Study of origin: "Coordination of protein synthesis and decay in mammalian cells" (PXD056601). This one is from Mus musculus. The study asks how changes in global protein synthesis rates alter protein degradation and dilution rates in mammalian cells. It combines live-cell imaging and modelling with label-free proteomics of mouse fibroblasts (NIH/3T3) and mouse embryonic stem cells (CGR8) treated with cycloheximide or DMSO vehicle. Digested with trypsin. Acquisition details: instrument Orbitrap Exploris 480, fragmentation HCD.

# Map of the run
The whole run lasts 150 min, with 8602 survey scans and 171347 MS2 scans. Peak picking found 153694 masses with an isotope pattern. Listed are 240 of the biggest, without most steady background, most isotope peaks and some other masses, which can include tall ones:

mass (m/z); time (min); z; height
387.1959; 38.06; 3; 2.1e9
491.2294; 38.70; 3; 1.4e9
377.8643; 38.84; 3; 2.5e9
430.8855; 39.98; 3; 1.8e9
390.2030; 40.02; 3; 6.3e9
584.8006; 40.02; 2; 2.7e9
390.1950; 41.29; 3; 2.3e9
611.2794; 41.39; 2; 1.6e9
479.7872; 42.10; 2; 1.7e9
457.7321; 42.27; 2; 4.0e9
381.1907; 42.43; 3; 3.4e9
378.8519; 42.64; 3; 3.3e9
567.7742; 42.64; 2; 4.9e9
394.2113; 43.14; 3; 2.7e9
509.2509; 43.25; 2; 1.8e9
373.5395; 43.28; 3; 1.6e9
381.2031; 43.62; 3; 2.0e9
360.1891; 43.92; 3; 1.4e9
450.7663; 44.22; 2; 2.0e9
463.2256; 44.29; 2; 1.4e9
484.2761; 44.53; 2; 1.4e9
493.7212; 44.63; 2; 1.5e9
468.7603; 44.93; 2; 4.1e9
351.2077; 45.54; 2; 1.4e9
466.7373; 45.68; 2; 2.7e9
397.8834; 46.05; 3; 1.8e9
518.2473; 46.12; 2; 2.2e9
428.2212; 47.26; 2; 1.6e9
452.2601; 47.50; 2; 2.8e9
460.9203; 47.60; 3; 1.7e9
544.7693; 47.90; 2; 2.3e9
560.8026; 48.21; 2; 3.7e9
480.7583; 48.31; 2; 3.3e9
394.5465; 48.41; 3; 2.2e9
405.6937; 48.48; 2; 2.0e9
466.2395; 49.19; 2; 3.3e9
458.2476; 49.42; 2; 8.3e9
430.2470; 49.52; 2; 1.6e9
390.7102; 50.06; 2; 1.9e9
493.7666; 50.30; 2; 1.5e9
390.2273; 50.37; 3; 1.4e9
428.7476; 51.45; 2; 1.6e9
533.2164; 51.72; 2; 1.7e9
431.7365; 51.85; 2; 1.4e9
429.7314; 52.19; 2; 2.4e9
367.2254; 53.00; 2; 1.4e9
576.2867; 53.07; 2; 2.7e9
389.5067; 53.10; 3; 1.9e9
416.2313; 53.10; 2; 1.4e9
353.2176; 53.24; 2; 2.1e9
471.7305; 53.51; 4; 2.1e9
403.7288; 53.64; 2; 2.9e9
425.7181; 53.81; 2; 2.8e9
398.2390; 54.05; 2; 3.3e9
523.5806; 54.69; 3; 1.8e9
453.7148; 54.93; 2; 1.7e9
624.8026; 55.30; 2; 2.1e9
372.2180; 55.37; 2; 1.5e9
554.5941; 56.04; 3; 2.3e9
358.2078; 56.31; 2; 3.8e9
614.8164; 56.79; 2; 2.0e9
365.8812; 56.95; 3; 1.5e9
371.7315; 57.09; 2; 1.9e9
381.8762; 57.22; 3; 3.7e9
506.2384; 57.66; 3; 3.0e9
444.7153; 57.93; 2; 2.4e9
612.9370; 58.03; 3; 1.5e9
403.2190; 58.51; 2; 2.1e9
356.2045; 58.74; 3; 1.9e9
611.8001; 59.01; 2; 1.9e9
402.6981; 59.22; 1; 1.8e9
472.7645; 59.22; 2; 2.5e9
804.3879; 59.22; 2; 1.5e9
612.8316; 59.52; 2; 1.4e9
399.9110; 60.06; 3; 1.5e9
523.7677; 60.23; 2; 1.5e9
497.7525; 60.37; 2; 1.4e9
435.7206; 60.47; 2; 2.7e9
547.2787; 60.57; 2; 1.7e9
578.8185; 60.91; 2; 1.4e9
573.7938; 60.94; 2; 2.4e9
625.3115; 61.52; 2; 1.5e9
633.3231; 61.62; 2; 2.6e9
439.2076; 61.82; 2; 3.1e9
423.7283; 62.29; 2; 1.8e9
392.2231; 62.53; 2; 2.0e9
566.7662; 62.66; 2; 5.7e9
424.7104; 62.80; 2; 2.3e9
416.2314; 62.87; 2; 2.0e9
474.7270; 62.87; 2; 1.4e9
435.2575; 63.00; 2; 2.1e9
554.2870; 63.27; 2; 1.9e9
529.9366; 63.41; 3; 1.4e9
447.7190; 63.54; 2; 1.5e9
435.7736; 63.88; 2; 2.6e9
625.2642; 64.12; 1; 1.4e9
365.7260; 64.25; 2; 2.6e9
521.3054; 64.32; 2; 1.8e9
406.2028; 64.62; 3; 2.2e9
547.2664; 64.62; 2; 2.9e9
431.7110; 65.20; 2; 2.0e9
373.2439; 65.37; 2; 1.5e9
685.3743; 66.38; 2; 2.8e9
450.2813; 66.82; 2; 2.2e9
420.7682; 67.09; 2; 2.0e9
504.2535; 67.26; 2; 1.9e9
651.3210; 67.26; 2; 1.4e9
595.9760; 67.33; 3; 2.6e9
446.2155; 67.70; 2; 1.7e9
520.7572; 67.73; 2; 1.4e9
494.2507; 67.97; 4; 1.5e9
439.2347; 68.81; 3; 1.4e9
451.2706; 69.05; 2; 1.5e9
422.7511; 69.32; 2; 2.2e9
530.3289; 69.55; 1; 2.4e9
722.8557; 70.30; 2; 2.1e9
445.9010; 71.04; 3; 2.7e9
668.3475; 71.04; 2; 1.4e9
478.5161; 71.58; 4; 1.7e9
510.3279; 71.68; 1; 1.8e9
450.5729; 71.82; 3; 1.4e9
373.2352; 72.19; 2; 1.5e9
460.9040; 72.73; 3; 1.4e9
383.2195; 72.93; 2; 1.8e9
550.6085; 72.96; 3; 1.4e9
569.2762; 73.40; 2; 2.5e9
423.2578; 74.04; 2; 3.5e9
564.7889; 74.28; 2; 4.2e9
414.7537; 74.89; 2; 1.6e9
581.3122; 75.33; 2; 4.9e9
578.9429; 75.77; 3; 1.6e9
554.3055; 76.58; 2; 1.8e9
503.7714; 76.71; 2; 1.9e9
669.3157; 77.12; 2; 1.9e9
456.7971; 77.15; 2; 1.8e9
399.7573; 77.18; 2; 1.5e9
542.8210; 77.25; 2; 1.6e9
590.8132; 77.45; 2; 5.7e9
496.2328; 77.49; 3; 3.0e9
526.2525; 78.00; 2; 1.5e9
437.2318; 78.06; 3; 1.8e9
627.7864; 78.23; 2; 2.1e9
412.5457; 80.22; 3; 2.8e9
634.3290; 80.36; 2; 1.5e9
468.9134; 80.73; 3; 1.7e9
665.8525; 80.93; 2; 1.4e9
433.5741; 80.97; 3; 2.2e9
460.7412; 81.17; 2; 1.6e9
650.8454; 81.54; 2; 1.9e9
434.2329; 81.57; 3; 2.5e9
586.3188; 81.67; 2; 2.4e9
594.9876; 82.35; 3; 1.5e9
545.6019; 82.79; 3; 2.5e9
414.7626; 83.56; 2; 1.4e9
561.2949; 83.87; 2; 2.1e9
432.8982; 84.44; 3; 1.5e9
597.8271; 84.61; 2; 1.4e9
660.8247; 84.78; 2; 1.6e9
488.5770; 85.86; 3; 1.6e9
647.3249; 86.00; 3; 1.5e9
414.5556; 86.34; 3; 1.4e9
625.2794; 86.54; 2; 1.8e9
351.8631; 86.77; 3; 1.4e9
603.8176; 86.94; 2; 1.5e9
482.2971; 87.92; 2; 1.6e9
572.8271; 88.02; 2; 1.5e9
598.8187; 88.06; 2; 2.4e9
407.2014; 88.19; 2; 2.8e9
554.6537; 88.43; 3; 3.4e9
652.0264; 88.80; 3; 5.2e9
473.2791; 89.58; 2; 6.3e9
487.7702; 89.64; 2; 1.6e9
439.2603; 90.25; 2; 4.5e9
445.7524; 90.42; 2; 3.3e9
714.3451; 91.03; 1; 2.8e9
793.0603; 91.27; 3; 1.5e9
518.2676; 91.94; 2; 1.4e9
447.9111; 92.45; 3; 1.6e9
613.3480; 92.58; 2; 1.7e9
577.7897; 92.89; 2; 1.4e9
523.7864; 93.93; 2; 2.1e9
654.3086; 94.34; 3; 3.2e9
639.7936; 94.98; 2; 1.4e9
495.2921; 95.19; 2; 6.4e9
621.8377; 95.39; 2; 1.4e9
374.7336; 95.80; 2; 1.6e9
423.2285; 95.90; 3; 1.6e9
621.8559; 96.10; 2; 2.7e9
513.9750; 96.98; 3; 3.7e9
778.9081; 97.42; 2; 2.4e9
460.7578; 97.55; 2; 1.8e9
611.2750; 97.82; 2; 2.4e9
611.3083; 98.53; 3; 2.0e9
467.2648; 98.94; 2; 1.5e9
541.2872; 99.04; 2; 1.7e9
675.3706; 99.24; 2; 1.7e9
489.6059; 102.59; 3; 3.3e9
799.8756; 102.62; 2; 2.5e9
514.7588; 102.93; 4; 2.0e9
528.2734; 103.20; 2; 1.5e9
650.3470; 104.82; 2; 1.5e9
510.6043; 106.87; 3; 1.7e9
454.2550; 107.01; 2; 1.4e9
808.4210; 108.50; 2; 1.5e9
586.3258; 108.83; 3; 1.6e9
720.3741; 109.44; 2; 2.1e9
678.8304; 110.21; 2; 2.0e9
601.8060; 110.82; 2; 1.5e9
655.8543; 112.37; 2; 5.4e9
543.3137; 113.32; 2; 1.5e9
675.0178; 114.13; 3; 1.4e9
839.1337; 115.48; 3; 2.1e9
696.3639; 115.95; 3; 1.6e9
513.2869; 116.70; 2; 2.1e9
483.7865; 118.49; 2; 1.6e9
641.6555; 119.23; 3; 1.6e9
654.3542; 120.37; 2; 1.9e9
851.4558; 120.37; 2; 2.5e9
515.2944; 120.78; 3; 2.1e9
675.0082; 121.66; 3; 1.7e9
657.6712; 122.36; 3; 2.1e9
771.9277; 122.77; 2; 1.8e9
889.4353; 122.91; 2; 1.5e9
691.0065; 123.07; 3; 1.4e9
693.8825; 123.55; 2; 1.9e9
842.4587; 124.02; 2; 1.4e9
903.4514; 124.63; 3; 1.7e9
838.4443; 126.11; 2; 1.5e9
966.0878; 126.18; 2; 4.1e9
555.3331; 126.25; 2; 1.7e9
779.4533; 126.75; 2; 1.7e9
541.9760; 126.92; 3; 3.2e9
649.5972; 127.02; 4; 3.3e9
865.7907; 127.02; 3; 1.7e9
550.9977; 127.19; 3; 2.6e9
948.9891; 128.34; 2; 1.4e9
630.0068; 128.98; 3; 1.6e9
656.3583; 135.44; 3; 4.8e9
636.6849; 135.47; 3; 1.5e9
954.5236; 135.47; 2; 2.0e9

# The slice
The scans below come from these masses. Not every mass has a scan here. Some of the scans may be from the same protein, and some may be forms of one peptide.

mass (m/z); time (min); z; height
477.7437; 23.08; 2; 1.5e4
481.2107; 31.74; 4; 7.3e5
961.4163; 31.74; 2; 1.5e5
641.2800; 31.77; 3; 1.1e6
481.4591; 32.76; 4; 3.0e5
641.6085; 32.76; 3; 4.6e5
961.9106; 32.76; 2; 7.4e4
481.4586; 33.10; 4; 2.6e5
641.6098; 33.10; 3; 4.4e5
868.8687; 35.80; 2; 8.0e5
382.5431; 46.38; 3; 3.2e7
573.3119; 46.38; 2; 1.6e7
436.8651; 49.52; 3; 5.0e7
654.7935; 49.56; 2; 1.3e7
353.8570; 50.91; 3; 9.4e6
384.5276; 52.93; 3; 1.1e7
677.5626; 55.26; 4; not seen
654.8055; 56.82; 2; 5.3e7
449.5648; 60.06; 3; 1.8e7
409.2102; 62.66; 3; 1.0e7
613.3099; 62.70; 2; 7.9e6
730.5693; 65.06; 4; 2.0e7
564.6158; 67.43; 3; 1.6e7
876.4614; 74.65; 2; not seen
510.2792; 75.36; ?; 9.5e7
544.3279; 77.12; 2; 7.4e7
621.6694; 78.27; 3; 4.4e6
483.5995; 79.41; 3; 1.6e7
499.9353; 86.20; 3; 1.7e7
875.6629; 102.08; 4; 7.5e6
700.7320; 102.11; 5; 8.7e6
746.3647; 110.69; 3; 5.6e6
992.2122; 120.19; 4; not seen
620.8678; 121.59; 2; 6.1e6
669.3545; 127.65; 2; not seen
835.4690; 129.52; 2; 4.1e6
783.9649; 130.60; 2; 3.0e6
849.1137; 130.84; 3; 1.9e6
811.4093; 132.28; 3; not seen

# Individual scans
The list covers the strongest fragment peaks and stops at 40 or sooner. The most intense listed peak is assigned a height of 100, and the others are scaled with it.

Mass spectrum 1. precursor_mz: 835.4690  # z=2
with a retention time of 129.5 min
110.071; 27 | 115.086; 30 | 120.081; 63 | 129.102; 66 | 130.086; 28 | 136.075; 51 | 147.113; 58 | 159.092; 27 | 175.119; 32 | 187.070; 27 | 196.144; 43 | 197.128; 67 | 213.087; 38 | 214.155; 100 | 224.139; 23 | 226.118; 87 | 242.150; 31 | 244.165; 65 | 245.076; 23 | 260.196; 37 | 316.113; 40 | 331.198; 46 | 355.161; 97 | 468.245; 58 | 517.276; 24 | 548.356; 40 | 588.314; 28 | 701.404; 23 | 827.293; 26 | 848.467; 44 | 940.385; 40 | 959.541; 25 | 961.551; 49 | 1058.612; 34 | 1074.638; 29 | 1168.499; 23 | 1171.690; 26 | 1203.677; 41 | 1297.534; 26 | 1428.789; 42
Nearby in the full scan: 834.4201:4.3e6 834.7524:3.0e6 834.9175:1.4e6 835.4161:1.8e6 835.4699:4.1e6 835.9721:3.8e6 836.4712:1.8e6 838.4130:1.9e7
Matched peaks: y1 (147.113), y2 (244.165), y3 (331.198), y4 (517.276), y5 (588.314), y6 (701.404), y7 (848.467), y8 (961.551), y9 (1074.638), y10 (1203.677), y12 (1428.789), b2 (242.150), y1-18 (129.102), y1-17 (130.086), b2-18 (224.139), a2 (214.155), int PQ (226.118), int PQE (355.161), int LPQE (468.245), Imm-F (120.081), Imm-W (159.092)
Top candidate: QLPQEIIFLAWSPK, 0.99
From: Anaphase-promoting complex subunit 4 (Anapc4, Q91W96)

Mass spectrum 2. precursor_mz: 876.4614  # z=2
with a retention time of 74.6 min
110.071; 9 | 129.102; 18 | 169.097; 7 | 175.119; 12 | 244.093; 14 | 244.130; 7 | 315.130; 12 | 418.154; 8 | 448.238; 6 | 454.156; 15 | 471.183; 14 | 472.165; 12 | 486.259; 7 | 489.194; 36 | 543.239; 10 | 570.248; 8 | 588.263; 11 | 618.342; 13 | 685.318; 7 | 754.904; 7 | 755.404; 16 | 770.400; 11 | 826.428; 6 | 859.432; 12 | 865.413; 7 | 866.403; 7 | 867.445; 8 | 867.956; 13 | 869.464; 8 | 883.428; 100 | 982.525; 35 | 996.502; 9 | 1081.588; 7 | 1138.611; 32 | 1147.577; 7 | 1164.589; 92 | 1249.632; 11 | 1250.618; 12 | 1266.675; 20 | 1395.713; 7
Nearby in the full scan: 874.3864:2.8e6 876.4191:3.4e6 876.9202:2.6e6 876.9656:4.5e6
Matched peaks: y1 (175.119), y3 (448.238), y5 (618.342), y6 (755.404), y7 (826.428), y9 (982.525), y10 (1081.588), y11 (1138.611), y12 (1266.675), y13 (1395.713), y14(2+) (754.904), b2 (244.130), b4 (486.259), b7 (770.400), b8 (869.464), y12-17 (1249.632), prec-18(2+) (867.445), prec-17(2+) (867.956), int EQG (315.130), Imm-H (110.071)
Top candidate: KDLEQGVVGAHGLLC(cam)R, 0.99
From: Glyoxylate reductase/hydroxypyruvate reductase (Grhpr, Q91Z53)

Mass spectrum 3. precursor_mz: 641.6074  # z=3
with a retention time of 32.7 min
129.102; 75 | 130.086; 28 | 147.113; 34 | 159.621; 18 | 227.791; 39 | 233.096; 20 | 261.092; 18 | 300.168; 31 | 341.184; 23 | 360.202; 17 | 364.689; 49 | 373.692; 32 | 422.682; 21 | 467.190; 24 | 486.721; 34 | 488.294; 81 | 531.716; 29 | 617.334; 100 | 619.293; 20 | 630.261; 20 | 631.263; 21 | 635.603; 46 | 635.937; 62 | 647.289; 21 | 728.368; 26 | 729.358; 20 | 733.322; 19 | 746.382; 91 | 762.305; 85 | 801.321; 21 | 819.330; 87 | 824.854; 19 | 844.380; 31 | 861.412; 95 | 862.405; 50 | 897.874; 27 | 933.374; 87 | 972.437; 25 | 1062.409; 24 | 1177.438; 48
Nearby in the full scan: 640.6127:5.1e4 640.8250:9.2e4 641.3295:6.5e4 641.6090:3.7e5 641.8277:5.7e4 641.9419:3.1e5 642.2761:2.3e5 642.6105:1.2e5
Matched peaks: y1 (147.113), y4 (488.294), y5 (617.334), y6 (746.382), y6(2+) (373.692), y7 (861.412), b2 (261.092), b5 (647.289), b6 (762.305), b7 (819.330), b8 (933.374), b8(2+) (467.190), b9 (1062.409), b9(2+) (531.716), b10 (1177.438), y1-18 (129.102), y1-17 (130.086), y5-18(2+) (300.168), y6-18 (728.368), y6-17 (729.358), y6-18(2+) (364.689), y7-17 (844.380), y8-18 (972.437), y8-18(2+) (486.721), b5-17 (630.261), b7-18 (801.321), a2 (233.096), prec-18(3+) (635.603), prec-17(3+) (635.937)
Top candidate: MERETN(deam)GNEDEEGRQK, 0.95
From: Probable ATP-dependent RNA helicase DDX23 (Ddx23, D3Z0M9)

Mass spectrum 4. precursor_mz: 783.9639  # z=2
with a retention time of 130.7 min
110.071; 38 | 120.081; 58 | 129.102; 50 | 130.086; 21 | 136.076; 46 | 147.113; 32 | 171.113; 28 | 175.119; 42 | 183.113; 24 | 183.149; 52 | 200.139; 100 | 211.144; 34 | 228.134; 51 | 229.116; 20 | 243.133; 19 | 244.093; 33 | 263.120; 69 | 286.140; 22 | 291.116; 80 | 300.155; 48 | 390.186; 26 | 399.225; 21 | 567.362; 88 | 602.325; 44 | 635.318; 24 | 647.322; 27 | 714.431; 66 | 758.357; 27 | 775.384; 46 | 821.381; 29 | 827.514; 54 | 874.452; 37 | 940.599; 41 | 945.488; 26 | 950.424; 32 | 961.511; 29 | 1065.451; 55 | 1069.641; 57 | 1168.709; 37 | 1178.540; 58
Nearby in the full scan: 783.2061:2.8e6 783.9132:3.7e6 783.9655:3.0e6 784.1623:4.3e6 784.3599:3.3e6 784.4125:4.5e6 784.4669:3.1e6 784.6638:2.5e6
Matched peaks: y1 (175.119), y5 (567.362), y6 (714.431), y7 (827.514), y8 (940.599), y9 (1069.641), y10 (1168.709), b2 (171.113), b3 (300.155), b4 (399.225), int GEV (286.140), Imm-F (120.081)
Top candidate: LGEVVELLFPPVVR, 0.99
From: Phosphatidate phosphatase LPIN3 (Lpin3, Q99PI4)

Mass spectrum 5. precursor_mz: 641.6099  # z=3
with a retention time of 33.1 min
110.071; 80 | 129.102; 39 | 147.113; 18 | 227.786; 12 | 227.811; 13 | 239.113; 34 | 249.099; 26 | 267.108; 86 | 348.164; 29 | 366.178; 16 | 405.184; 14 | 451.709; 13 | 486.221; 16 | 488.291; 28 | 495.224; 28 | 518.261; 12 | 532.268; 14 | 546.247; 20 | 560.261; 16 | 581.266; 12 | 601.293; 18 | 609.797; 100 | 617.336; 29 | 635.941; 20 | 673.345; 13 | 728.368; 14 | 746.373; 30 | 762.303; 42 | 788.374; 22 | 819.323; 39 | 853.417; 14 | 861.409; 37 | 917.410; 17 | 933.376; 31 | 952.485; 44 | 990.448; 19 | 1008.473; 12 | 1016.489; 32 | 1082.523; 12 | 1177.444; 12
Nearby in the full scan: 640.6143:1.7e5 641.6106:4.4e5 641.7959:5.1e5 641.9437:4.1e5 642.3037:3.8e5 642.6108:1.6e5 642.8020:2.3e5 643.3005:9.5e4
Same precursor as scan 3 and at about the same time. The peaks in common include scan 3's b7, b8, b10, y1, y4, y5, y6 and y7.
Matched peaks: y1 (147.113), y4 (488.291), y5 (617.336), y6 (746.373), y7 (861.409), y8 (990.448), y10(2+) (581.266), b6 (762.303), b7 (819.323), b8 (933.376), b10 (1177.444), y1-18 (129.102), y6-18 (728.368), prec-17(3+) (635.941)
Top candidate: MERETN(deam)GNEDEEGRQK, 0.90
From: Probable ATP-dependent RNA helicase DDX23 (Ddx23, D3Z0M9)

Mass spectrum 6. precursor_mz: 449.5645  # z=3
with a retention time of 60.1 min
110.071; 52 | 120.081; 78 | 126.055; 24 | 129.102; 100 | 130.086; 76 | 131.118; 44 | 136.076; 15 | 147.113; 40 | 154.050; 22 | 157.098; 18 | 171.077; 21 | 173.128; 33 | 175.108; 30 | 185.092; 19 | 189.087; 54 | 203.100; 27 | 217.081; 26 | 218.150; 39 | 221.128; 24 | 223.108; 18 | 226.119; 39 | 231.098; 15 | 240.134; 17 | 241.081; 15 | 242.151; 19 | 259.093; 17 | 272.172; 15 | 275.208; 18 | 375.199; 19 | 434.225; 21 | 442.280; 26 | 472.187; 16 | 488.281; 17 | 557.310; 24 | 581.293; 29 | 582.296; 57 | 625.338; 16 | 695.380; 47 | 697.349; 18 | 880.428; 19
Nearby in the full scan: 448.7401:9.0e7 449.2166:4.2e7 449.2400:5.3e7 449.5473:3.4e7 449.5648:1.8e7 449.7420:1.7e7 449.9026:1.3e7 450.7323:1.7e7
Matched peaks: y1 (147.113), y2 (275.208), y6(2+) (375.199), y7 (880.428), b2 (242.151), y1-18 (129.102), y1-17 (130.086)
Top candidate: IQPQMDMVEKK, 0.99
From: Ketosamine-3-kinase (Fn3krp, Q8K274)

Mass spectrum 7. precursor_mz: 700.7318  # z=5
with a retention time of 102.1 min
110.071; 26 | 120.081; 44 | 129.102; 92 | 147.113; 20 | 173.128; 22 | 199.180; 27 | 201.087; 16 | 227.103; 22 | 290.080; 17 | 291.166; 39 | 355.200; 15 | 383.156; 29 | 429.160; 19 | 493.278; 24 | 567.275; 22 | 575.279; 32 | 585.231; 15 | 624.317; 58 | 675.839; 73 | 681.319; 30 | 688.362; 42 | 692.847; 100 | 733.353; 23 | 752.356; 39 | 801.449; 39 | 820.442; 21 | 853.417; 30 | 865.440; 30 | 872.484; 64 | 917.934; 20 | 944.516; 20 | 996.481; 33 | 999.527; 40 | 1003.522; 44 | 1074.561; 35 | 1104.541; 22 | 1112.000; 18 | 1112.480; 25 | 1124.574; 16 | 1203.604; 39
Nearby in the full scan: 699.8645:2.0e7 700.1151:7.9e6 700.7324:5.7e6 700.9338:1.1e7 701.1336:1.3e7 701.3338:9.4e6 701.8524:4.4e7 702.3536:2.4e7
Matched peaks: y1 (147.113), y3 (291.166), y5 (567.275), y6 (681.319), y7 (752.356), y8 (865.440), y9 (996.481), y10 (1124.574), y12(2+) (675.839), y13(2+) (733.353), y20(2+) (1112.000), b4 (493.278), b5 (624.317), b7 (820.442), b15(2+) (853.417), b16(2+) (917.934), y1-18 (129.102), a2 (199.180), int EA (201.087), int PE (227.103), int PEK (355.200), int PDTD (429.160), Imm-H (110.071), Imm-F (120.081)
Top candidate: ILEHMPVSNQKPDTDEAEDPEKMLANFESGK, 0.99
From: Probable ATP-dependent RNA helicase DDX23 (Ddx23, D3Z0M9)

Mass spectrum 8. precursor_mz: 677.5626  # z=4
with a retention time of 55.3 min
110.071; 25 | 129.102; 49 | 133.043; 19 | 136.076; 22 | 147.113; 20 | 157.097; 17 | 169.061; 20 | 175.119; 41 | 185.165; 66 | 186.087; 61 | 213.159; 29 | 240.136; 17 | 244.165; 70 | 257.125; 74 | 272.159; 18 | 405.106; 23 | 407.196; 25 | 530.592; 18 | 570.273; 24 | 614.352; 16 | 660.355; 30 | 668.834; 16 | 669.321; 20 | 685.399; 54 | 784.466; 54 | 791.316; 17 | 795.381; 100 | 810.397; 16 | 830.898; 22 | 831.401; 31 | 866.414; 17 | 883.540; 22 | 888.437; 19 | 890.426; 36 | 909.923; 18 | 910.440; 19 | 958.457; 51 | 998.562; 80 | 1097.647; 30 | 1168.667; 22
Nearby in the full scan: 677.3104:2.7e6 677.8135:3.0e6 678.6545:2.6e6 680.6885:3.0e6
Matched peaks: y1 (147.113), y2 (244.165), y13(2+) (795.381), y13(3+) (530.592), y14(2+) (830.898), y15(2+) (866.414), y16(2+) (909.923), y17(2+) (958.457), b2 (213.159), b7 (791.316), y1-18 (129.102), a2 (185.165), int AAP (240.136), int C(cam)ED (405.106), Imm-C(cam) (133.043), Imm-Y (136.076), y14(2+) M+1 (831.401)
Top candidate: IVSSC(cam)EDPSAAPANEYKQDRDEPK isolated at M+1, 0.90
From: Solute carrier family 4 (anion exchanger), member 1, adaptor protein (Slc4a1ap, E9PX68)

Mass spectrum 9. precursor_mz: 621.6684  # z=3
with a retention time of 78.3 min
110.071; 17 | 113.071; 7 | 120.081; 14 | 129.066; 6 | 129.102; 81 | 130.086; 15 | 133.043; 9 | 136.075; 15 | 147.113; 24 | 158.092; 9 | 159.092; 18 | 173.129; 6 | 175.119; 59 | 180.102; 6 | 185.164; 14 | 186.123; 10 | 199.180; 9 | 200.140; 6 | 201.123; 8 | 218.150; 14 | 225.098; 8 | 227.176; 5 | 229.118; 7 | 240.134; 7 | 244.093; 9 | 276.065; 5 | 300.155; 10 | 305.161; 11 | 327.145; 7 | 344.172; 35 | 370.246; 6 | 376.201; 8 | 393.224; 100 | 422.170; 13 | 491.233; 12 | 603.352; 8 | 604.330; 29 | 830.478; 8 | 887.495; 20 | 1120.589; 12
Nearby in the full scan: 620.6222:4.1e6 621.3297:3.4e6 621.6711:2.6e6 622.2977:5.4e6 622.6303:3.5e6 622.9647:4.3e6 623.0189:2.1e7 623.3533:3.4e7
Matched peaks: y1 (147.113), y2 (218.150), y10 (1120.589), b2 (129.066), b4 (370.246), y1-18 (129.102), y1-17 (130.086), y2-18 (200.140), y2-17 (201.123), b3-17 (240.134), b3-18(2+) (120.081)
Top candidate: AGKLDEKPETFESLVAK isolated at M+1, 0.90
From: Solute carrier family 4 (anion exchanger), member 1, adaptor protein (Slc4a1ap, E9PX68)

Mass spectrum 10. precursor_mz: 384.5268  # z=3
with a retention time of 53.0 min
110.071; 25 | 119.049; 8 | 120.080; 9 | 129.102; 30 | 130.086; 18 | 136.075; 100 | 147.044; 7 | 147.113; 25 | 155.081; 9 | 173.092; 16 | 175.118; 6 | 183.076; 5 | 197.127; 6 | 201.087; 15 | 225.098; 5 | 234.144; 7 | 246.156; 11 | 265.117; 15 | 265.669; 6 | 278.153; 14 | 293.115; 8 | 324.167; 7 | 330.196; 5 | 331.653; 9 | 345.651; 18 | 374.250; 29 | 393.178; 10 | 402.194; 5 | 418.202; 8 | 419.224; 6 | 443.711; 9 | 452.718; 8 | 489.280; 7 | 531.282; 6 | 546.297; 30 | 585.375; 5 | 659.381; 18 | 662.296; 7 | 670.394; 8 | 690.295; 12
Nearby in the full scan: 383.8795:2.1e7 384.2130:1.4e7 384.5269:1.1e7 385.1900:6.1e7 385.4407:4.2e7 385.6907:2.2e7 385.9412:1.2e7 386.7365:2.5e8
Matched peaks: nothing assigned
Top candidate: unidentified

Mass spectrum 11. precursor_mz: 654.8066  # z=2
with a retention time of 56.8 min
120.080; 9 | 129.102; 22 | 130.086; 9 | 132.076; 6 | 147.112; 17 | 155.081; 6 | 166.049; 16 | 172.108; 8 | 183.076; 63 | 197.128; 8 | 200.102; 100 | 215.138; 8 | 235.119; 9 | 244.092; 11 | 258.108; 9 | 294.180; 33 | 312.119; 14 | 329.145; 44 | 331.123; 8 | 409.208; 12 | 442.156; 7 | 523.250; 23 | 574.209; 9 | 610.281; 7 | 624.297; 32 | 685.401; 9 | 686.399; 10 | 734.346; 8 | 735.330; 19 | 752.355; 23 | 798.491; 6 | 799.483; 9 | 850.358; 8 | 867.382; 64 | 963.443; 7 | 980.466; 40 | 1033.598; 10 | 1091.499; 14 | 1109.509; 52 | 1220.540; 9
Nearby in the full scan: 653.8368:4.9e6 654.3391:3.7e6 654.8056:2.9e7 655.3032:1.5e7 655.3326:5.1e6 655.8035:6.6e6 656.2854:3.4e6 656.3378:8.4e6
Matched peaks: y1 (147.112), y2 (294.180), y3 (409.208), y4 (523.250), y5 (624.297), y6 (752.355), y7 (867.382), y8 (980.466), y9 (1109.509), b2 (200.102), b3 (329.145), y1-18 (129.102), y1-17 (130.086), y6-18 (734.346), y6-17 (735.330), y7-17 (850.358), y8-17 (963.443), y9-18 (1091.499), y10-17 (1220.540), y10-18(2+) (610.281), b2-17 (183.076), b3-17 (312.119), a2 (172.108), int DQ (244.092), int QE (258.108), int TND (331.123), Imm-F (120.080)
Top candidate: AQEIDQTNDFK, 0.99
From: Isovaleryl-CoA dehydrogenase, mitochondrial (Ivd, Q9JHI5)

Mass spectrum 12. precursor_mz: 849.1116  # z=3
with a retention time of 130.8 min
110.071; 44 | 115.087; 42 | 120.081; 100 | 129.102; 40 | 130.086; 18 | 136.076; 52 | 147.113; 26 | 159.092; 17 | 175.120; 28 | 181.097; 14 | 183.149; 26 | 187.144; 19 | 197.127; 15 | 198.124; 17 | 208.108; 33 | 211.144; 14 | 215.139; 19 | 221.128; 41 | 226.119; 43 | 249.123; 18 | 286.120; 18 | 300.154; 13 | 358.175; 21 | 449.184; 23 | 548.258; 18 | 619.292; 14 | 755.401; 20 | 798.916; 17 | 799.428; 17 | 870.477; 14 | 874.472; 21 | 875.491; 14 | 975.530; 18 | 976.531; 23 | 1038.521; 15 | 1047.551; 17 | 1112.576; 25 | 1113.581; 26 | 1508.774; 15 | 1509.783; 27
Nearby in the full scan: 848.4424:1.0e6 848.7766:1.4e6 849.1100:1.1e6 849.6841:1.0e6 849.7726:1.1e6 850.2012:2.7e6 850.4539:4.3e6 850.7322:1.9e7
Matched peaks: y1 (175.120), y6 (874.472), y7 (975.530), y8 (1112.576), y12 (1508.774), b2 (226.119), y17-17(2+) (1038.521), b2-18 (208.108), a2 (198.124), int PI-28 (183.149), int IT-28 (187.144), int IT-18 (197.127), int PI (211.144), int IT (215.139), int DAL (300.154), Imm-H (110.071), Imm-F (120.081), Imm-Y (136.076), Imm-W (159.092), y7 M+1 (976.531), y8 M+1 (1113.581), y12 M+1 (1509.783)
Top candidate: QPPQPITWSPDALHTLYYFLR isolated at M+2, 0.75 or something else, 0.25
From: Ankyrin repeat and BTB/POZ domain-containing protein 2 (Abtb2, Q7TQI7), if the peptide is right

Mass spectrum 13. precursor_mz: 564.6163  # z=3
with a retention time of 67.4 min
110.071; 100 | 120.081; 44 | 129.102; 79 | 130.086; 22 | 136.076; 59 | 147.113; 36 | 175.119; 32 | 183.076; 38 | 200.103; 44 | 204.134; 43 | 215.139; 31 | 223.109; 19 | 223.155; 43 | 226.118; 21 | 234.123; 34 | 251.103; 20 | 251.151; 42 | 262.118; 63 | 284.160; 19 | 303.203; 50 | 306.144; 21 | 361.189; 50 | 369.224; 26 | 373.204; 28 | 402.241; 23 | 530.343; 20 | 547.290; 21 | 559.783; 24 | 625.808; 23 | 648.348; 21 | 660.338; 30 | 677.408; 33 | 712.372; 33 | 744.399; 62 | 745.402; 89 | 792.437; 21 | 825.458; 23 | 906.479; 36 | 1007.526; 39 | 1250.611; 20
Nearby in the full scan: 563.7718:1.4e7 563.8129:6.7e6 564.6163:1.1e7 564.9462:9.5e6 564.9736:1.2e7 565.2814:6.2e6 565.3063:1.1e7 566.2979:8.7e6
Compared with scan 11, this peptide measures about 383.23 Da heavier. The peaks in common include scan 11's b2. Shifted by that mass: scan 11's y1 to 530.343 (y4 here), y2 to 677.408 (y5 here), y3 to 792.437 (y6 here), y4 to 906.479 (y7 here), y5 to 1007.526 (y8 here).
Matched peaks: y1 (175.119), y3 (402.241), y4 (530.343), y5 (677.408), y6 (792.437), y7 (906.479), y8 (1007.526), y10 (1250.611), y10(2+) (625.808), b2 (200.103), y9-17(2+) (559.783), b2-17 (183.076), Imm-F (120.081)
Top candidate: AQEIDQTNDFKNLR, 0.99
From: Isovaleryl-CoA dehydrogenase, mitochondrial (Ivd, Q9JHI5)

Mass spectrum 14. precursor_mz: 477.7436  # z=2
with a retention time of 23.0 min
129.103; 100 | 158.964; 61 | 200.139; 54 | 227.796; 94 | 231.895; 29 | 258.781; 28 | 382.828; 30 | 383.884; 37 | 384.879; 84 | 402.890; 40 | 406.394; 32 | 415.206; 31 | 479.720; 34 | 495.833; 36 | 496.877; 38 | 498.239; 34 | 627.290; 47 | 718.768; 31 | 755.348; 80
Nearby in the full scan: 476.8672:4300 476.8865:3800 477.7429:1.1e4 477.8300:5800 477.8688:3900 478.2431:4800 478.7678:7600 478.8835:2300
Matched peaks: nothing assigned
Top candidate: unknown

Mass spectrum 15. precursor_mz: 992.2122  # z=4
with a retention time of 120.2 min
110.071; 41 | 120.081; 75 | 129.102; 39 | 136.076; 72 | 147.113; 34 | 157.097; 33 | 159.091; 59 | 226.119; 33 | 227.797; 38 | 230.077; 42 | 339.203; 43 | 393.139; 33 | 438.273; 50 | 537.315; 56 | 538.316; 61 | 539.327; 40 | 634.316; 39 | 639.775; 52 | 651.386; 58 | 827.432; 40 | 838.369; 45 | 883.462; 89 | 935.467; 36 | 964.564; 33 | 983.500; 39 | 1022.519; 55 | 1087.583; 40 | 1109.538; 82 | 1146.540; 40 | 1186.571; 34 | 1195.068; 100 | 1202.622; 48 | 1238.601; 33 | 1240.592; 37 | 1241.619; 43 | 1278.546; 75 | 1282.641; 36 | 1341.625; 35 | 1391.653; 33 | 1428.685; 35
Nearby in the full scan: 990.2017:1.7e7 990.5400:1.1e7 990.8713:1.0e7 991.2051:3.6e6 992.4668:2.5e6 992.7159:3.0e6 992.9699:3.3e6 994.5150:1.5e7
Matched peaks: y1 (147.113), y7 (827.432), y9 (1087.583), y10 (1202.622), y19(2+) (1146.540), y20(2+) (1195.068), y21(2+) (1238.601), b2 (157.097), b11 (1278.546), b11(2+) (639.775), b12 (1391.653), y20-17(2+) (1186.571), a2 (129.102), Imm-H (110.071), Imm-F (120.081), Imm-Y (136.076), Imm-W (159.091)
Top candidate: VGQYLKDEDDDLVSPPNTEGNQWYDFLQNSTHLK, 0.90
From: Anaphase-promoting complex subunit 4 (Anapc4, Q91W96)

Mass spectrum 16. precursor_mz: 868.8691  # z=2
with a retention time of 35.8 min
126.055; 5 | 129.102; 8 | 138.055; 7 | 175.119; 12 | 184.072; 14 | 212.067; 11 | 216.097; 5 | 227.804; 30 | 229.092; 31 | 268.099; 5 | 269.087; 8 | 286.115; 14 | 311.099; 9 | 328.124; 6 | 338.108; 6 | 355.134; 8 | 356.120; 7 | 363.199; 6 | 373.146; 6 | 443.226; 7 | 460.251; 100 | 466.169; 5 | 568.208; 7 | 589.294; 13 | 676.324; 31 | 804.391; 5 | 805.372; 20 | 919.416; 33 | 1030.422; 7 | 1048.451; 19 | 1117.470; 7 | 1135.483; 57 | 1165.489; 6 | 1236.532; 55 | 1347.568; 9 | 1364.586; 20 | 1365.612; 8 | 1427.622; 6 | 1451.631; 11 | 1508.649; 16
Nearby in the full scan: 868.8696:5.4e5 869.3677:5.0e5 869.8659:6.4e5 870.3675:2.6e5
Matched peaks: y1 (175.119), y3 (363.199), y4 (460.251), y5 (589.294), y6 (676.324), y7 (805.372), y8 (919.416), y9 (1048.451), y10 (1135.483), y11 (1236.532), y12 (1364.586), y13 (1451.631), y14 (1508.649), b2 (229.092), b3 (286.115), b4 (373.146), y4-17 (443.226), y10-18 (1117.470), y12-17 (1347.568), b2-17 (212.067), b3-18 (268.099), b3-17 (269.087), b4-18 (355.134), b4-17 (356.120), int SQ (216.097)
Top candidate: NNGSQTSENESEPSTR, 0.99
From: E3 ubiquitin-protein ligase RLIM (Rlim, Q9WTV7)

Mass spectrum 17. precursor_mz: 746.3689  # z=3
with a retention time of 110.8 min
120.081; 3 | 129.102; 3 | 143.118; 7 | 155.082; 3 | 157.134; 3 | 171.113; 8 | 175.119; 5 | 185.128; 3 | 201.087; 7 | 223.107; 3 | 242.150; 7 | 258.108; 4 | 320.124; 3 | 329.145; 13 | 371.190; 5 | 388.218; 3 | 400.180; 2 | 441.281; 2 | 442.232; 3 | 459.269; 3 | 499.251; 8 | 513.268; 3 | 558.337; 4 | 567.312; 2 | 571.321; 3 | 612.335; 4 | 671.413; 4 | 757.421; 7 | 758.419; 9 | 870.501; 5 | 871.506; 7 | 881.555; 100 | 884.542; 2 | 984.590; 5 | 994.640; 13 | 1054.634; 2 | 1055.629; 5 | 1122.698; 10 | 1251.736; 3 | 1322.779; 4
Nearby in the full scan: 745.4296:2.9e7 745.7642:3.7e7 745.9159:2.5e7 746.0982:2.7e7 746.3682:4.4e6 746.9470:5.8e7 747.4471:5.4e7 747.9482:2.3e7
Matched peaks: nothing assigned
Top candidate: no reliable match
Some peaks fit a peptide that may have been co-isolated: AVAEQIPLLVQGVR [z=2] - b2 (171.113), y1 (175.119), b3 (242.150), b4 (371.190), y4 (459.269), b5 (499.251), y5 (558.337), b6 (612.335), y8 (881.555), y9 (994.640), y10 (1122.698), y11 (1251.736), y12 (1322.779)

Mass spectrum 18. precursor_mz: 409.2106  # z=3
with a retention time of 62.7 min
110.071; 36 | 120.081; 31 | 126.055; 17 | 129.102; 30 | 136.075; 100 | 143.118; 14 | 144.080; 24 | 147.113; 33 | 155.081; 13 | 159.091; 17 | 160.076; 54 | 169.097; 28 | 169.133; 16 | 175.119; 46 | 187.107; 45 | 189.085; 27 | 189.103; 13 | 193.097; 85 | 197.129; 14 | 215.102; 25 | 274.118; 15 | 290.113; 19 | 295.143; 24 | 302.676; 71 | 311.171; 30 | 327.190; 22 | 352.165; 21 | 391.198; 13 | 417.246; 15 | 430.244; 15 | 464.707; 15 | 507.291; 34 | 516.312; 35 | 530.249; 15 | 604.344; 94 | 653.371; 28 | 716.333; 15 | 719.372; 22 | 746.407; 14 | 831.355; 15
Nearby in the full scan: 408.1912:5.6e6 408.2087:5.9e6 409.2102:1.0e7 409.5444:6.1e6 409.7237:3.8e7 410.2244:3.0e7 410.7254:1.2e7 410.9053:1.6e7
Matched peaks: y1 (175.119), y3 (417.246), y4 (516.312), y5 (653.371), y5(2+) (327.190), a2 (189.085), Imm-H (110.071)
Top candidate: SEDGALHVIER, 0.90
From: SEC14-like protein 1 (Sec14l1, A8Y5H7)

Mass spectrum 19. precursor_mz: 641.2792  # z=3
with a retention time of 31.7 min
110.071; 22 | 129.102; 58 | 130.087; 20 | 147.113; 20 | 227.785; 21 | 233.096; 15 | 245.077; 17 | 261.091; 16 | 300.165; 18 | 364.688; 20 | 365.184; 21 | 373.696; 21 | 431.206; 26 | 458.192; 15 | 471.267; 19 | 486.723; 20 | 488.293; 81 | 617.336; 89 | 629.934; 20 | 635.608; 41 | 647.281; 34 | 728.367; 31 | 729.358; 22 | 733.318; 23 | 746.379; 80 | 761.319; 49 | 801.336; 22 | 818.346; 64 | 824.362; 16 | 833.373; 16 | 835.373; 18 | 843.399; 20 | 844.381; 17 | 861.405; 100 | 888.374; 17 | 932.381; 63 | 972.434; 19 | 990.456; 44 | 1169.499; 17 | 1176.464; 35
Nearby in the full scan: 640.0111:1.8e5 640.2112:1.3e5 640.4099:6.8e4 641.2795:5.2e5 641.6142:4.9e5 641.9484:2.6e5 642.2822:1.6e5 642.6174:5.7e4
Compared with scan 3, the neutral mass is about 0.98 Da lighter. Recurring here: that scan's b2, b5, y1, y4, y5, y6, y6(2+) and y7. Shifted by that mass: scan 3's b6 to 761.319, b7 to 818.346, b8 to 932.381, b10 to 1176.464.
Matched peaks: y1 (147.113), y4 (488.293), y5 (617.336), y6 (746.379), y6(2+) (373.696), y7 (861.405), y7(2+) (431.206), y8 (990.456), b2 (261.091), b5 (647.281), b6 (761.319), b7 (818.346), b8 (932.381), b10 (1176.464), b15(2+) (888.374), y1-18 (129.102), y1-17 (130.087), y4-17 (471.267), y5-18(2+) (300.165), y6-18 (728.367), y6-17 (729.358), y6-18(2+) (364.688), y6-17(2+) (365.184), y7-18 (843.399), y7-17 (844.381), y8-18 (972.434), y8-18(2+) (486.723), b8-17(2+) (458.192), a2 (233.096), prec-17(3+) (635.608), int ED (245.077)
Top candidate: MERETNGNEDEEGRQK, 0.99
From: Probable ATP-dependent RNA helicase DDX23 (Ddx23, D3Z0M9)

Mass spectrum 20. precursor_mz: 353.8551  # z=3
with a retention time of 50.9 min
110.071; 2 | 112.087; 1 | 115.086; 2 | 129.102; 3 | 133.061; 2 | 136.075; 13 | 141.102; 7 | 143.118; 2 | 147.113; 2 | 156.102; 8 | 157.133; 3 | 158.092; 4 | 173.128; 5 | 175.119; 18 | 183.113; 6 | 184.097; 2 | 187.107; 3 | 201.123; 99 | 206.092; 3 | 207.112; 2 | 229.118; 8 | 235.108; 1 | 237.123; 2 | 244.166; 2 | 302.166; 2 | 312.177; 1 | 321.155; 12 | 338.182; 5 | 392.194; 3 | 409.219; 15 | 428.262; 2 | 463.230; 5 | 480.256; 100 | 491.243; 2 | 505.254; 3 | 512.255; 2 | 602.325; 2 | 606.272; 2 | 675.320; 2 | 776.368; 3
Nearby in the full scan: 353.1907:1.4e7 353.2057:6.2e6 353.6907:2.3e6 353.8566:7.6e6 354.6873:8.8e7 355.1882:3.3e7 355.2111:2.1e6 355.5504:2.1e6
Matched peaks: y1 (175.119), y2 (312.177), y4 (512.255), y5 (675.320), y6 (776.368), y1-17 (158.092), a2 (143.118), Imm-H (110.071), Imm-R-17 (112.087), Imm-Y (136.075)
Top candidate: VAITYAEHR, 0.90
From: Ankyrin repeat and BTB/POZ domain-containing protein 2 (Abtb2, Q7TQI7)

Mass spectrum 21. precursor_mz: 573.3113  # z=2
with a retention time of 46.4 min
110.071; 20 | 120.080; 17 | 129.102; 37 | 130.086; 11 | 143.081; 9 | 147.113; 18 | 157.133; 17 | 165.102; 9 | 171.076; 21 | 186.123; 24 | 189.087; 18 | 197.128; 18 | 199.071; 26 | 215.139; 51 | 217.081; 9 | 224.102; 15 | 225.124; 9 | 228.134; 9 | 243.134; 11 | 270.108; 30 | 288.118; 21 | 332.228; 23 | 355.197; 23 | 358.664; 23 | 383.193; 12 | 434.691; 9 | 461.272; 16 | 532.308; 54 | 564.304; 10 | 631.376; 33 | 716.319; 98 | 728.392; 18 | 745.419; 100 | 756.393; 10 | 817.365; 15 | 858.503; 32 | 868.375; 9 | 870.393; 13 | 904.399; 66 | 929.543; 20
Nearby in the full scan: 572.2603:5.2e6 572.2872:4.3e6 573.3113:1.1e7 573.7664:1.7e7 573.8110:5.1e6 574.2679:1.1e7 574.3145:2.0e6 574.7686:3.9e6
Matched peaks: y1 (147.113), y3 (332.228), y4 (461.272), y5 (532.308), y6 (631.376), y7 (745.419), y8 (858.503), y9 (929.543), b2 (217.081), b3 (288.118), y1-18 (129.102), y1-17 (130.086), y7-17 (728.392), b2-18 (199.071), b3-18 (270.108), b4-18 (383.193), a2 (189.087), prec-18(2+) (564.304), int GK (186.123), int IN (228.134)
Top candidate: ESAINVAEGKK, 0.99
From: Stomatin-like protein 2, mitochondrial (Stoml2, Q99JB2)

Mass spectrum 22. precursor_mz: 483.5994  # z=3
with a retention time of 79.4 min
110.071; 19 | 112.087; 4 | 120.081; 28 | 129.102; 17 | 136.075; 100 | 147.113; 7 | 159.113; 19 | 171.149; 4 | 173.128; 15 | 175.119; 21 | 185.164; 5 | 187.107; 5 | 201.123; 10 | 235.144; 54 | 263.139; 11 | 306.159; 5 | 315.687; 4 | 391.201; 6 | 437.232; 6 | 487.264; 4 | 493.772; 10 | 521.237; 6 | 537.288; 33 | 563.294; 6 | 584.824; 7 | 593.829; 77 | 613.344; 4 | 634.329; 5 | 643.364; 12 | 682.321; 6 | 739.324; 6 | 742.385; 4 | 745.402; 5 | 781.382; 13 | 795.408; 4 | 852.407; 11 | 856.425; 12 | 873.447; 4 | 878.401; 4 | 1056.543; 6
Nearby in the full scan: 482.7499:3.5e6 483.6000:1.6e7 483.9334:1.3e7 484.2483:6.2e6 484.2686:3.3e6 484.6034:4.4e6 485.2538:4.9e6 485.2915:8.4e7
Matched peaks: y1 (175.119), y5(2+) (315.687), y7 (873.447), y7(2+) (437.232), y8(2+) (493.772), y9(2+) (537.288), y10(2+) (593.829), y11(2+) (643.364), b2 (263.139), y5-17 (613.344), y6-17 (742.385), y7-17 (856.425), y9-17 (1056.543), y10-18(2+) (584.824), a2 (235.144), int LS-28 (173.128), int LS (201.123), Imm-R-17 (112.087), Imm-Y (136.075)
Top candidate: YVLSINEEGLRR, 0.99
From: SEC14-like protein 1 (Sec14l1, A8Y5H7)

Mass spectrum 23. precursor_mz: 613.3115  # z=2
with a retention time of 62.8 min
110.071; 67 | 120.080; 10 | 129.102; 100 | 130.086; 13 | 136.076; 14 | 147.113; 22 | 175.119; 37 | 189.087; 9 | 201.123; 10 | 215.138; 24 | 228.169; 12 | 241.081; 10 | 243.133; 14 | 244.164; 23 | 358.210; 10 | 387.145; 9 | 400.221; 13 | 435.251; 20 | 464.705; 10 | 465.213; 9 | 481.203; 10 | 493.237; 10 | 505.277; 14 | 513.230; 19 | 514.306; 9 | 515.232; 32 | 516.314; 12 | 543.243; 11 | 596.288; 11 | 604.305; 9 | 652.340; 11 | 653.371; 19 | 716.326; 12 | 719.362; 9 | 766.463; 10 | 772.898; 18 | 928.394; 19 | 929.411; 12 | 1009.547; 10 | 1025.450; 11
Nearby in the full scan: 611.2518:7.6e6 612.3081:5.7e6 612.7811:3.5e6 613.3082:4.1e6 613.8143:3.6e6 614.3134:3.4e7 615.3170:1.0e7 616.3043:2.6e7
Same neutral mass as scan 18, at another charge and at about the same time. The peaks in common include that scan's y1, y4 and y5.
Matched peaks: y1 (175.119), y4 (516.314), y5 (653.371), y6 (766.463), y9 (1009.547), y9(2+) (505.277), y3-17 (400.221), a2 (189.087), prec-18(2+) (604.305), Imm-H (110.071)
Top candidate: SEDGALHVIER, 0.99
From: SEC14-like protein 1 (Sec14l1, A8Y5H7)

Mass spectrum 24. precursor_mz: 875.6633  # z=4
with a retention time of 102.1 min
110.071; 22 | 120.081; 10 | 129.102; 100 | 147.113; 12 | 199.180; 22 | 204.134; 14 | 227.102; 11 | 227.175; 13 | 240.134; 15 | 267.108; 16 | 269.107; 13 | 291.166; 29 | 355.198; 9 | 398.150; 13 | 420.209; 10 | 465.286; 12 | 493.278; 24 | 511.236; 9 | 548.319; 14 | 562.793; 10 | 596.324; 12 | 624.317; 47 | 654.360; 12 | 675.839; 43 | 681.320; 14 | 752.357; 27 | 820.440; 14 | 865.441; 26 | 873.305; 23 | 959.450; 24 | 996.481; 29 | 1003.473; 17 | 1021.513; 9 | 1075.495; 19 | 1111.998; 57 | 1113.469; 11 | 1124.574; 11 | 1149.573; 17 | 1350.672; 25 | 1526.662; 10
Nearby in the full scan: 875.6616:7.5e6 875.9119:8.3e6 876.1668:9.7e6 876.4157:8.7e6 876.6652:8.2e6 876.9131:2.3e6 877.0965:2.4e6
Same neutral mass as scan 7, at another charge and at about the same time. Recurring here: that scan's y3, y6, y7, y8, y9, y10, y12(2+) and y20(2+).
Matched peaks: y1 (147.113), y2 (204.134), y3 (291.166), y4 (420.209), y6 (681.320), y7 (752.357), y8 (865.441), y9 (996.481), y10 (1124.574), y10(2+) (562.793), y12 (1350.672), y12(2+) (675.839), y20(2+) (1111.998), y26(3+) (959.450), b2 (227.175), b4 (493.278), b5 (624.317), b7 (820.440), b9 (1021.513), b10 (1149.573), b19(2+) (1075.495), y1-18 (129.102), a2 (199.180), a5 (596.324), int PE (227.102), int EH (267.108), int HM (269.107), int PEK (355.198), int EHM (398.150), int LEHM (511.236), int PVSNQK (654.360), Imm-H (110.071), Imm-F (120.081)
Top candidate: ILEHMPVSNQKPDTDEAEDPEKMLANFESGK, 0.99
From: Probable ATP-dependent RNA helicase DDX23 (Ddx23, D3Z0M9)

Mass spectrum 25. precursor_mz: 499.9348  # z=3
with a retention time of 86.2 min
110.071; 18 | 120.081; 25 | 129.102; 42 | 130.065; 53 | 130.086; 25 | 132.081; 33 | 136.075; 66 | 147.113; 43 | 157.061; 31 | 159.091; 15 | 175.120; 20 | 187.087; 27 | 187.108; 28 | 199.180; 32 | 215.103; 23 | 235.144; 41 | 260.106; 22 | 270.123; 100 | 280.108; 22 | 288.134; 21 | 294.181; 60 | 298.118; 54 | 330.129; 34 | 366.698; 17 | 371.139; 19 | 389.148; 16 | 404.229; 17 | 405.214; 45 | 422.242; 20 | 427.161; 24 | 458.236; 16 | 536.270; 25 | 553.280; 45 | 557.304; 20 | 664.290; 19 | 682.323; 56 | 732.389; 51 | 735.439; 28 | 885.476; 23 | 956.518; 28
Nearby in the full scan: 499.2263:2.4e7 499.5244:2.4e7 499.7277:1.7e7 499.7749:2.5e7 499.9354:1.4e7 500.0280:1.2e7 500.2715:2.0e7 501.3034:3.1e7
Matched peaks: y1 (147.113), y4 (458.236), y5 (557.304), y8 (885.476), y9 (956.518), b2 (215.103), b3 (330.129), y1-18 (129.102), y1-17 (130.086), a2 (187.108), Imm-H (110.071)
Top candidate: VDDVLASLQVSSHK, 0.99
From: SEC14-like protein 1 (Sec14l1, A8Y5H7)

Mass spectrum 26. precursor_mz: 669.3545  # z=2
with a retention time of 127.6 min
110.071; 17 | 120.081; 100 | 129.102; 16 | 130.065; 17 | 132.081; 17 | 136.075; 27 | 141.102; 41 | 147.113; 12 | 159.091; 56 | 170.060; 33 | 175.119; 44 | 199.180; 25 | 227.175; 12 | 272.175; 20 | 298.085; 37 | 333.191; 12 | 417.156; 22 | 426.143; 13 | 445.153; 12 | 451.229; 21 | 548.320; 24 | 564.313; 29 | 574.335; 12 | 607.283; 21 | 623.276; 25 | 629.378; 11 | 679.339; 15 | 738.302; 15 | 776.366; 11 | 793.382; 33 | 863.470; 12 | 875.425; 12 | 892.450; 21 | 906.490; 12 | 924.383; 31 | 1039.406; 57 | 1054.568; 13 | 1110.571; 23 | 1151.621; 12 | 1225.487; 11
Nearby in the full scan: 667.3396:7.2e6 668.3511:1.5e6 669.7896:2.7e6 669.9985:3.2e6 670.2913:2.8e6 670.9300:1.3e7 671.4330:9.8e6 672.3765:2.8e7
Matched peaks: y1 (147.113), y2 (333.191), y4 (574.335), y8 (1054.568), y9 (1151.621), y1-18 (129.102), Imm-F (120.081), Imm-Y (136.075), Imm-W (159.091)
Top candidate: WPGFYILQWK, 0.99
From: SEC14-like protein 1 (Sec14l1, A8Y5H7)
Probably co-isolated: LWDWDMWMR [z=2] - y1 (175.119), y4 (623.276), y5 (738.302), y6 (924.383), y7 (1039.406), y8 (1225.487)

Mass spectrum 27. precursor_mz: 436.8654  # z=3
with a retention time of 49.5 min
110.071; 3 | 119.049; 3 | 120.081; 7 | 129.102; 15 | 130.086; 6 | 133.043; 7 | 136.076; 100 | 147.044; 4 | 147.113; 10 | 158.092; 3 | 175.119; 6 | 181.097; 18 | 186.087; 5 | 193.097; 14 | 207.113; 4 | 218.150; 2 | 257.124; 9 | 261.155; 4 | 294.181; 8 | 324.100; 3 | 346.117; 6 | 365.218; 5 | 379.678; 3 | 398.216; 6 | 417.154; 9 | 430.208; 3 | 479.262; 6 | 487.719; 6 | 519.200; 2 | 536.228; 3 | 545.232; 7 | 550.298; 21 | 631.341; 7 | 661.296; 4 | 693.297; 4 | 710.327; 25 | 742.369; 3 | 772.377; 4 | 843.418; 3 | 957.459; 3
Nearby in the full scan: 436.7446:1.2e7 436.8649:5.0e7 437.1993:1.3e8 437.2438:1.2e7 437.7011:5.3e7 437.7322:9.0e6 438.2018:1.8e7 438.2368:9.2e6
Matched peaks: y1 (147.113), y3 (261.155), y4 (398.216), y7 (772.377), y8 (843.418), y9 (957.459), y1-18 (129.102), y1-17 (130.086), b5-18 (519.200), int NAC(cam) (346.117), Imm-H (110.071), Imm-C(cam) (133.043), Imm-Y (136.076)
Top candidate: MGYNAC(cam)TLHGGK, 0.99
From: Probable ATP-dependent RNA helicase DDX23 (Ddx23, D3Z0M9)
Probably co-isolated: YC(cam)ANAFK [z=2] - y2 (294.181), b2 (324.100), y3 (365.218), y4 (479.262), y5 (550.298), y6 (710.327)

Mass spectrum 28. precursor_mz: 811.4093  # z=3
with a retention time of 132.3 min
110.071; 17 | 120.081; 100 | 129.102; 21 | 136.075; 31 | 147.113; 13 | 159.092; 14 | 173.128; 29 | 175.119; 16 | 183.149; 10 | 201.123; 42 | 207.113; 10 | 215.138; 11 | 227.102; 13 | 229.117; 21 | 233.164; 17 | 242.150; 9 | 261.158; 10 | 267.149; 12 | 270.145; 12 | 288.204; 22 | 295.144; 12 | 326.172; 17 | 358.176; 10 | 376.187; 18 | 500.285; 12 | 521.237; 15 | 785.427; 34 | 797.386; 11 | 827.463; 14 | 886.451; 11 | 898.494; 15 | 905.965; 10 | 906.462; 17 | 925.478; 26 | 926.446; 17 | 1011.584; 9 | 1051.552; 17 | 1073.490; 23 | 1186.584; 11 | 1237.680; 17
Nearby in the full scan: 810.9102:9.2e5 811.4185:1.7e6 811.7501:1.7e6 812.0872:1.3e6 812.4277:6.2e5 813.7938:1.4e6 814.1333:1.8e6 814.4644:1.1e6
Matched peaks: y1 (147.113), y7 (925.478), y14(2+) (905.965), b2 (229.117), b3 (376.187), y1-18 (129.102), b3-18 (358.176), a2 (201.123), int PLD (326.172), Imm-H (110.071), Imm-F (120.081), Imm-Y (136.075), y14(2+) M+1 (906.462)
Top candidate: EVFFVPLDYFLHPQVYYQK, 0.90
From: Peroxisomal coenzyme A diphosphatase NUDT7 (Nudt7, Q99P30)

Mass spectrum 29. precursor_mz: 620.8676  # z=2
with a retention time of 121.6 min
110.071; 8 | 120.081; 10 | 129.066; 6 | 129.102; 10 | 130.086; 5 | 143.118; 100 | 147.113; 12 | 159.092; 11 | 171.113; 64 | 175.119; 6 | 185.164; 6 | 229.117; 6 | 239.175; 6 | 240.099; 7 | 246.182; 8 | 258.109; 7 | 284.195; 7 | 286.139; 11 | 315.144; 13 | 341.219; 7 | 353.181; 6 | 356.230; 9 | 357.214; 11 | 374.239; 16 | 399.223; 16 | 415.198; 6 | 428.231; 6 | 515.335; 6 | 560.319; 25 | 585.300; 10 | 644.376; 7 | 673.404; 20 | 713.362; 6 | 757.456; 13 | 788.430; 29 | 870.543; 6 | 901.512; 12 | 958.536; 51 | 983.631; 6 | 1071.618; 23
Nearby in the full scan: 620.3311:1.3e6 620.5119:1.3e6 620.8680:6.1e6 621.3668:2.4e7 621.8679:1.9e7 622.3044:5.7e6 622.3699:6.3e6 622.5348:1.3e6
Matched peaks: y1 (175.119), y5 (515.335), y6 (644.376), y7 (757.456), y8 (870.543), y9 (983.631), b2 (258.109), b2-18 (240.099), b3-18 (353.181)
Top candidate: EQLILEGLLGR, 0.90
From: Protein deacetylase HDAC6 (Hdac6, Q9Z2V5)

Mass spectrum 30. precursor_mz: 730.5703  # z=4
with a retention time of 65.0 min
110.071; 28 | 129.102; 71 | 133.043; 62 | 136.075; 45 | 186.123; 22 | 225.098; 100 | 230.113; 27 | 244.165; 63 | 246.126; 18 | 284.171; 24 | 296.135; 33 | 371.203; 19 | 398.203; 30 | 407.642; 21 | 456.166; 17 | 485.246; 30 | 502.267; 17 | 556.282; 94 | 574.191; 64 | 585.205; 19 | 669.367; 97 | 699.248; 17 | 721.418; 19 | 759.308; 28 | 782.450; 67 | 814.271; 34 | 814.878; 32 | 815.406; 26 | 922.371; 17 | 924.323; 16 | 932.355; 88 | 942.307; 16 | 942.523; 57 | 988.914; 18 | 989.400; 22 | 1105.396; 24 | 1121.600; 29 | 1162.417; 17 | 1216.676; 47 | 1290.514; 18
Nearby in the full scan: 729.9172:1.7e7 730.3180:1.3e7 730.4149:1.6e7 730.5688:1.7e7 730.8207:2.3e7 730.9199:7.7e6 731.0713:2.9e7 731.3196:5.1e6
Matched peaks: nothing assigned
Top candidate: no peptide assigned

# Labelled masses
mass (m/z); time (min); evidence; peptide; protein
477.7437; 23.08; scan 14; unassigned; -
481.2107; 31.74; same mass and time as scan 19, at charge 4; MERETNGNEDEEGRQK; Ddx23
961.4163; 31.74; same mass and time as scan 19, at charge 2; MERETNGNEDEEGRQK; Ddx23
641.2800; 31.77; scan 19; MERETNGNEDEEGRQK; Ddx23
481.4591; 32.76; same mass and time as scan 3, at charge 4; MERETN(deam)GNEDEEGRQK; Ddx23
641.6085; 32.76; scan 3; MERETN(deam)GNEDEEGRQK; Ddx23
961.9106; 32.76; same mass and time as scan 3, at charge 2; MERETN(deam)GNEDEEGRQK; Ddx23
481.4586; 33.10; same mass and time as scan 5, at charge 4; MERETN(deam)GNEDEEGRQK; Ddx23
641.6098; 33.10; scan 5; MERETN(deam)GNEDEEGRQK; Ddx23
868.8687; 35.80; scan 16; NNGSQTSENESEPSTR; Rlim
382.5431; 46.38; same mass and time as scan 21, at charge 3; ESAINVAEGKK; Stoml2
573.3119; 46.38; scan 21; ESAINVAEGKK; Stoml2
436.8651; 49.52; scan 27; MGYNAC(cam)TLHGGK; Ddx23
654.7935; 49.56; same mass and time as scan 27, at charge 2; MGYNAC(cam)TLHGGK; Ddx23
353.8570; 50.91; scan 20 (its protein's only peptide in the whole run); VAITYAEHR; Abtb2 (rests on one peptide)
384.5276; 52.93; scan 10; unassigned; -
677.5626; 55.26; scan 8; IVSSC(cam)EDPSAAPANEYKQDRDEPK isolated at M+1; Slc4a1ap
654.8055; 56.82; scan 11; AQEIDQTNDFK; Ivd
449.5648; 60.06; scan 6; IQPQMDMVEKK; Fn3krp
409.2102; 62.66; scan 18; SEDGALHVIER; Sec14l1
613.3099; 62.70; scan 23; SEDGALHVIER; Sec14l1
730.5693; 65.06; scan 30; unassigned; -
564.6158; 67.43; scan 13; AQEIDQTNDFKNLR; Ivd
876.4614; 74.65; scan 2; KDLEQGVVGAHGLLC(cam)R; Grhpr
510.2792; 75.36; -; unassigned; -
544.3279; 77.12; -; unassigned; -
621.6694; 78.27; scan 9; AGKLDEKPETFESLVAK isolated at M+1; Slc4a1ap
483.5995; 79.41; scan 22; YVLSINEEGLRR; Sec14l1
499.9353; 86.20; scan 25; VDDVLASLQVSSHK; Sec14l1
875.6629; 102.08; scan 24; ILEHMPVSNQKPDTDEAEDPEKMLANFESGK; Ddx23
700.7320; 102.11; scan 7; ILEHMPVSNQKPDTDEAEDPEKMLANFESGK; Ddx23
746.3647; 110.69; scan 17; unassigned; -
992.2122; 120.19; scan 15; VGQYLKDEDDDLVSPPNTEGNQWYDFLQNSTHLK; Anapc4
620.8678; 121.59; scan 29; EQLILEGLLGR; Hdac6
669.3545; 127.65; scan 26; WPGFYILQWK; Sec14l1
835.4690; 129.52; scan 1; QLPQEIIFLAWSPK; Anapc4
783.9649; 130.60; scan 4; LGEVVELLFPPVVR; Lpin3
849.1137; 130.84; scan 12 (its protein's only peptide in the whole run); QPPQPITWSPDALHTLYYFLR isolated at M+2 (uncertain); Abtb2, if the peptide is right (rests on one peptide)
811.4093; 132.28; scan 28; EVFFVPLDYFLHPQVYYQK; Nudt7

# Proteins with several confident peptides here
- Scans 1 and 15: 2 peptides of Anaphase-promoting complex subunit 4 (Anapc4, Q91W96). These scans cover residues 18-31 and 475-508 of its 807 residues.
- Scans 3, 5, 7, 19, 24 and 27: 3 peptides of Probable ATP-dependent RNA helicase DDX23 (Ddx23, D3Z0M9). These scans cover residues 220-235, 565-595 and 686-697 of its 819 residues.
- Scans 8 and 9: 2 peptides of Solute carrier family 4 (anion exchanger), member 1, adaptor protein (Slc4a1ap, E9PX68). These scans cover residues 435-451 and 673-696 of its 744 residues.
- Scans 11 and 13: 2 peptides of Isovaleryl-CoA dehydrogenase, mitochondrial (Ivd, Q9JHI5). These scans cover residues 66-79 of its 424 residues.
- Scans 18, 22, 23, 25 and 26: 4 peptides of SEC14-like protein 1 (Sec14l1, A8Y5H7). These scans cover residues 47-57, 366-377, 628-637 and 652-665 of its 715 residues.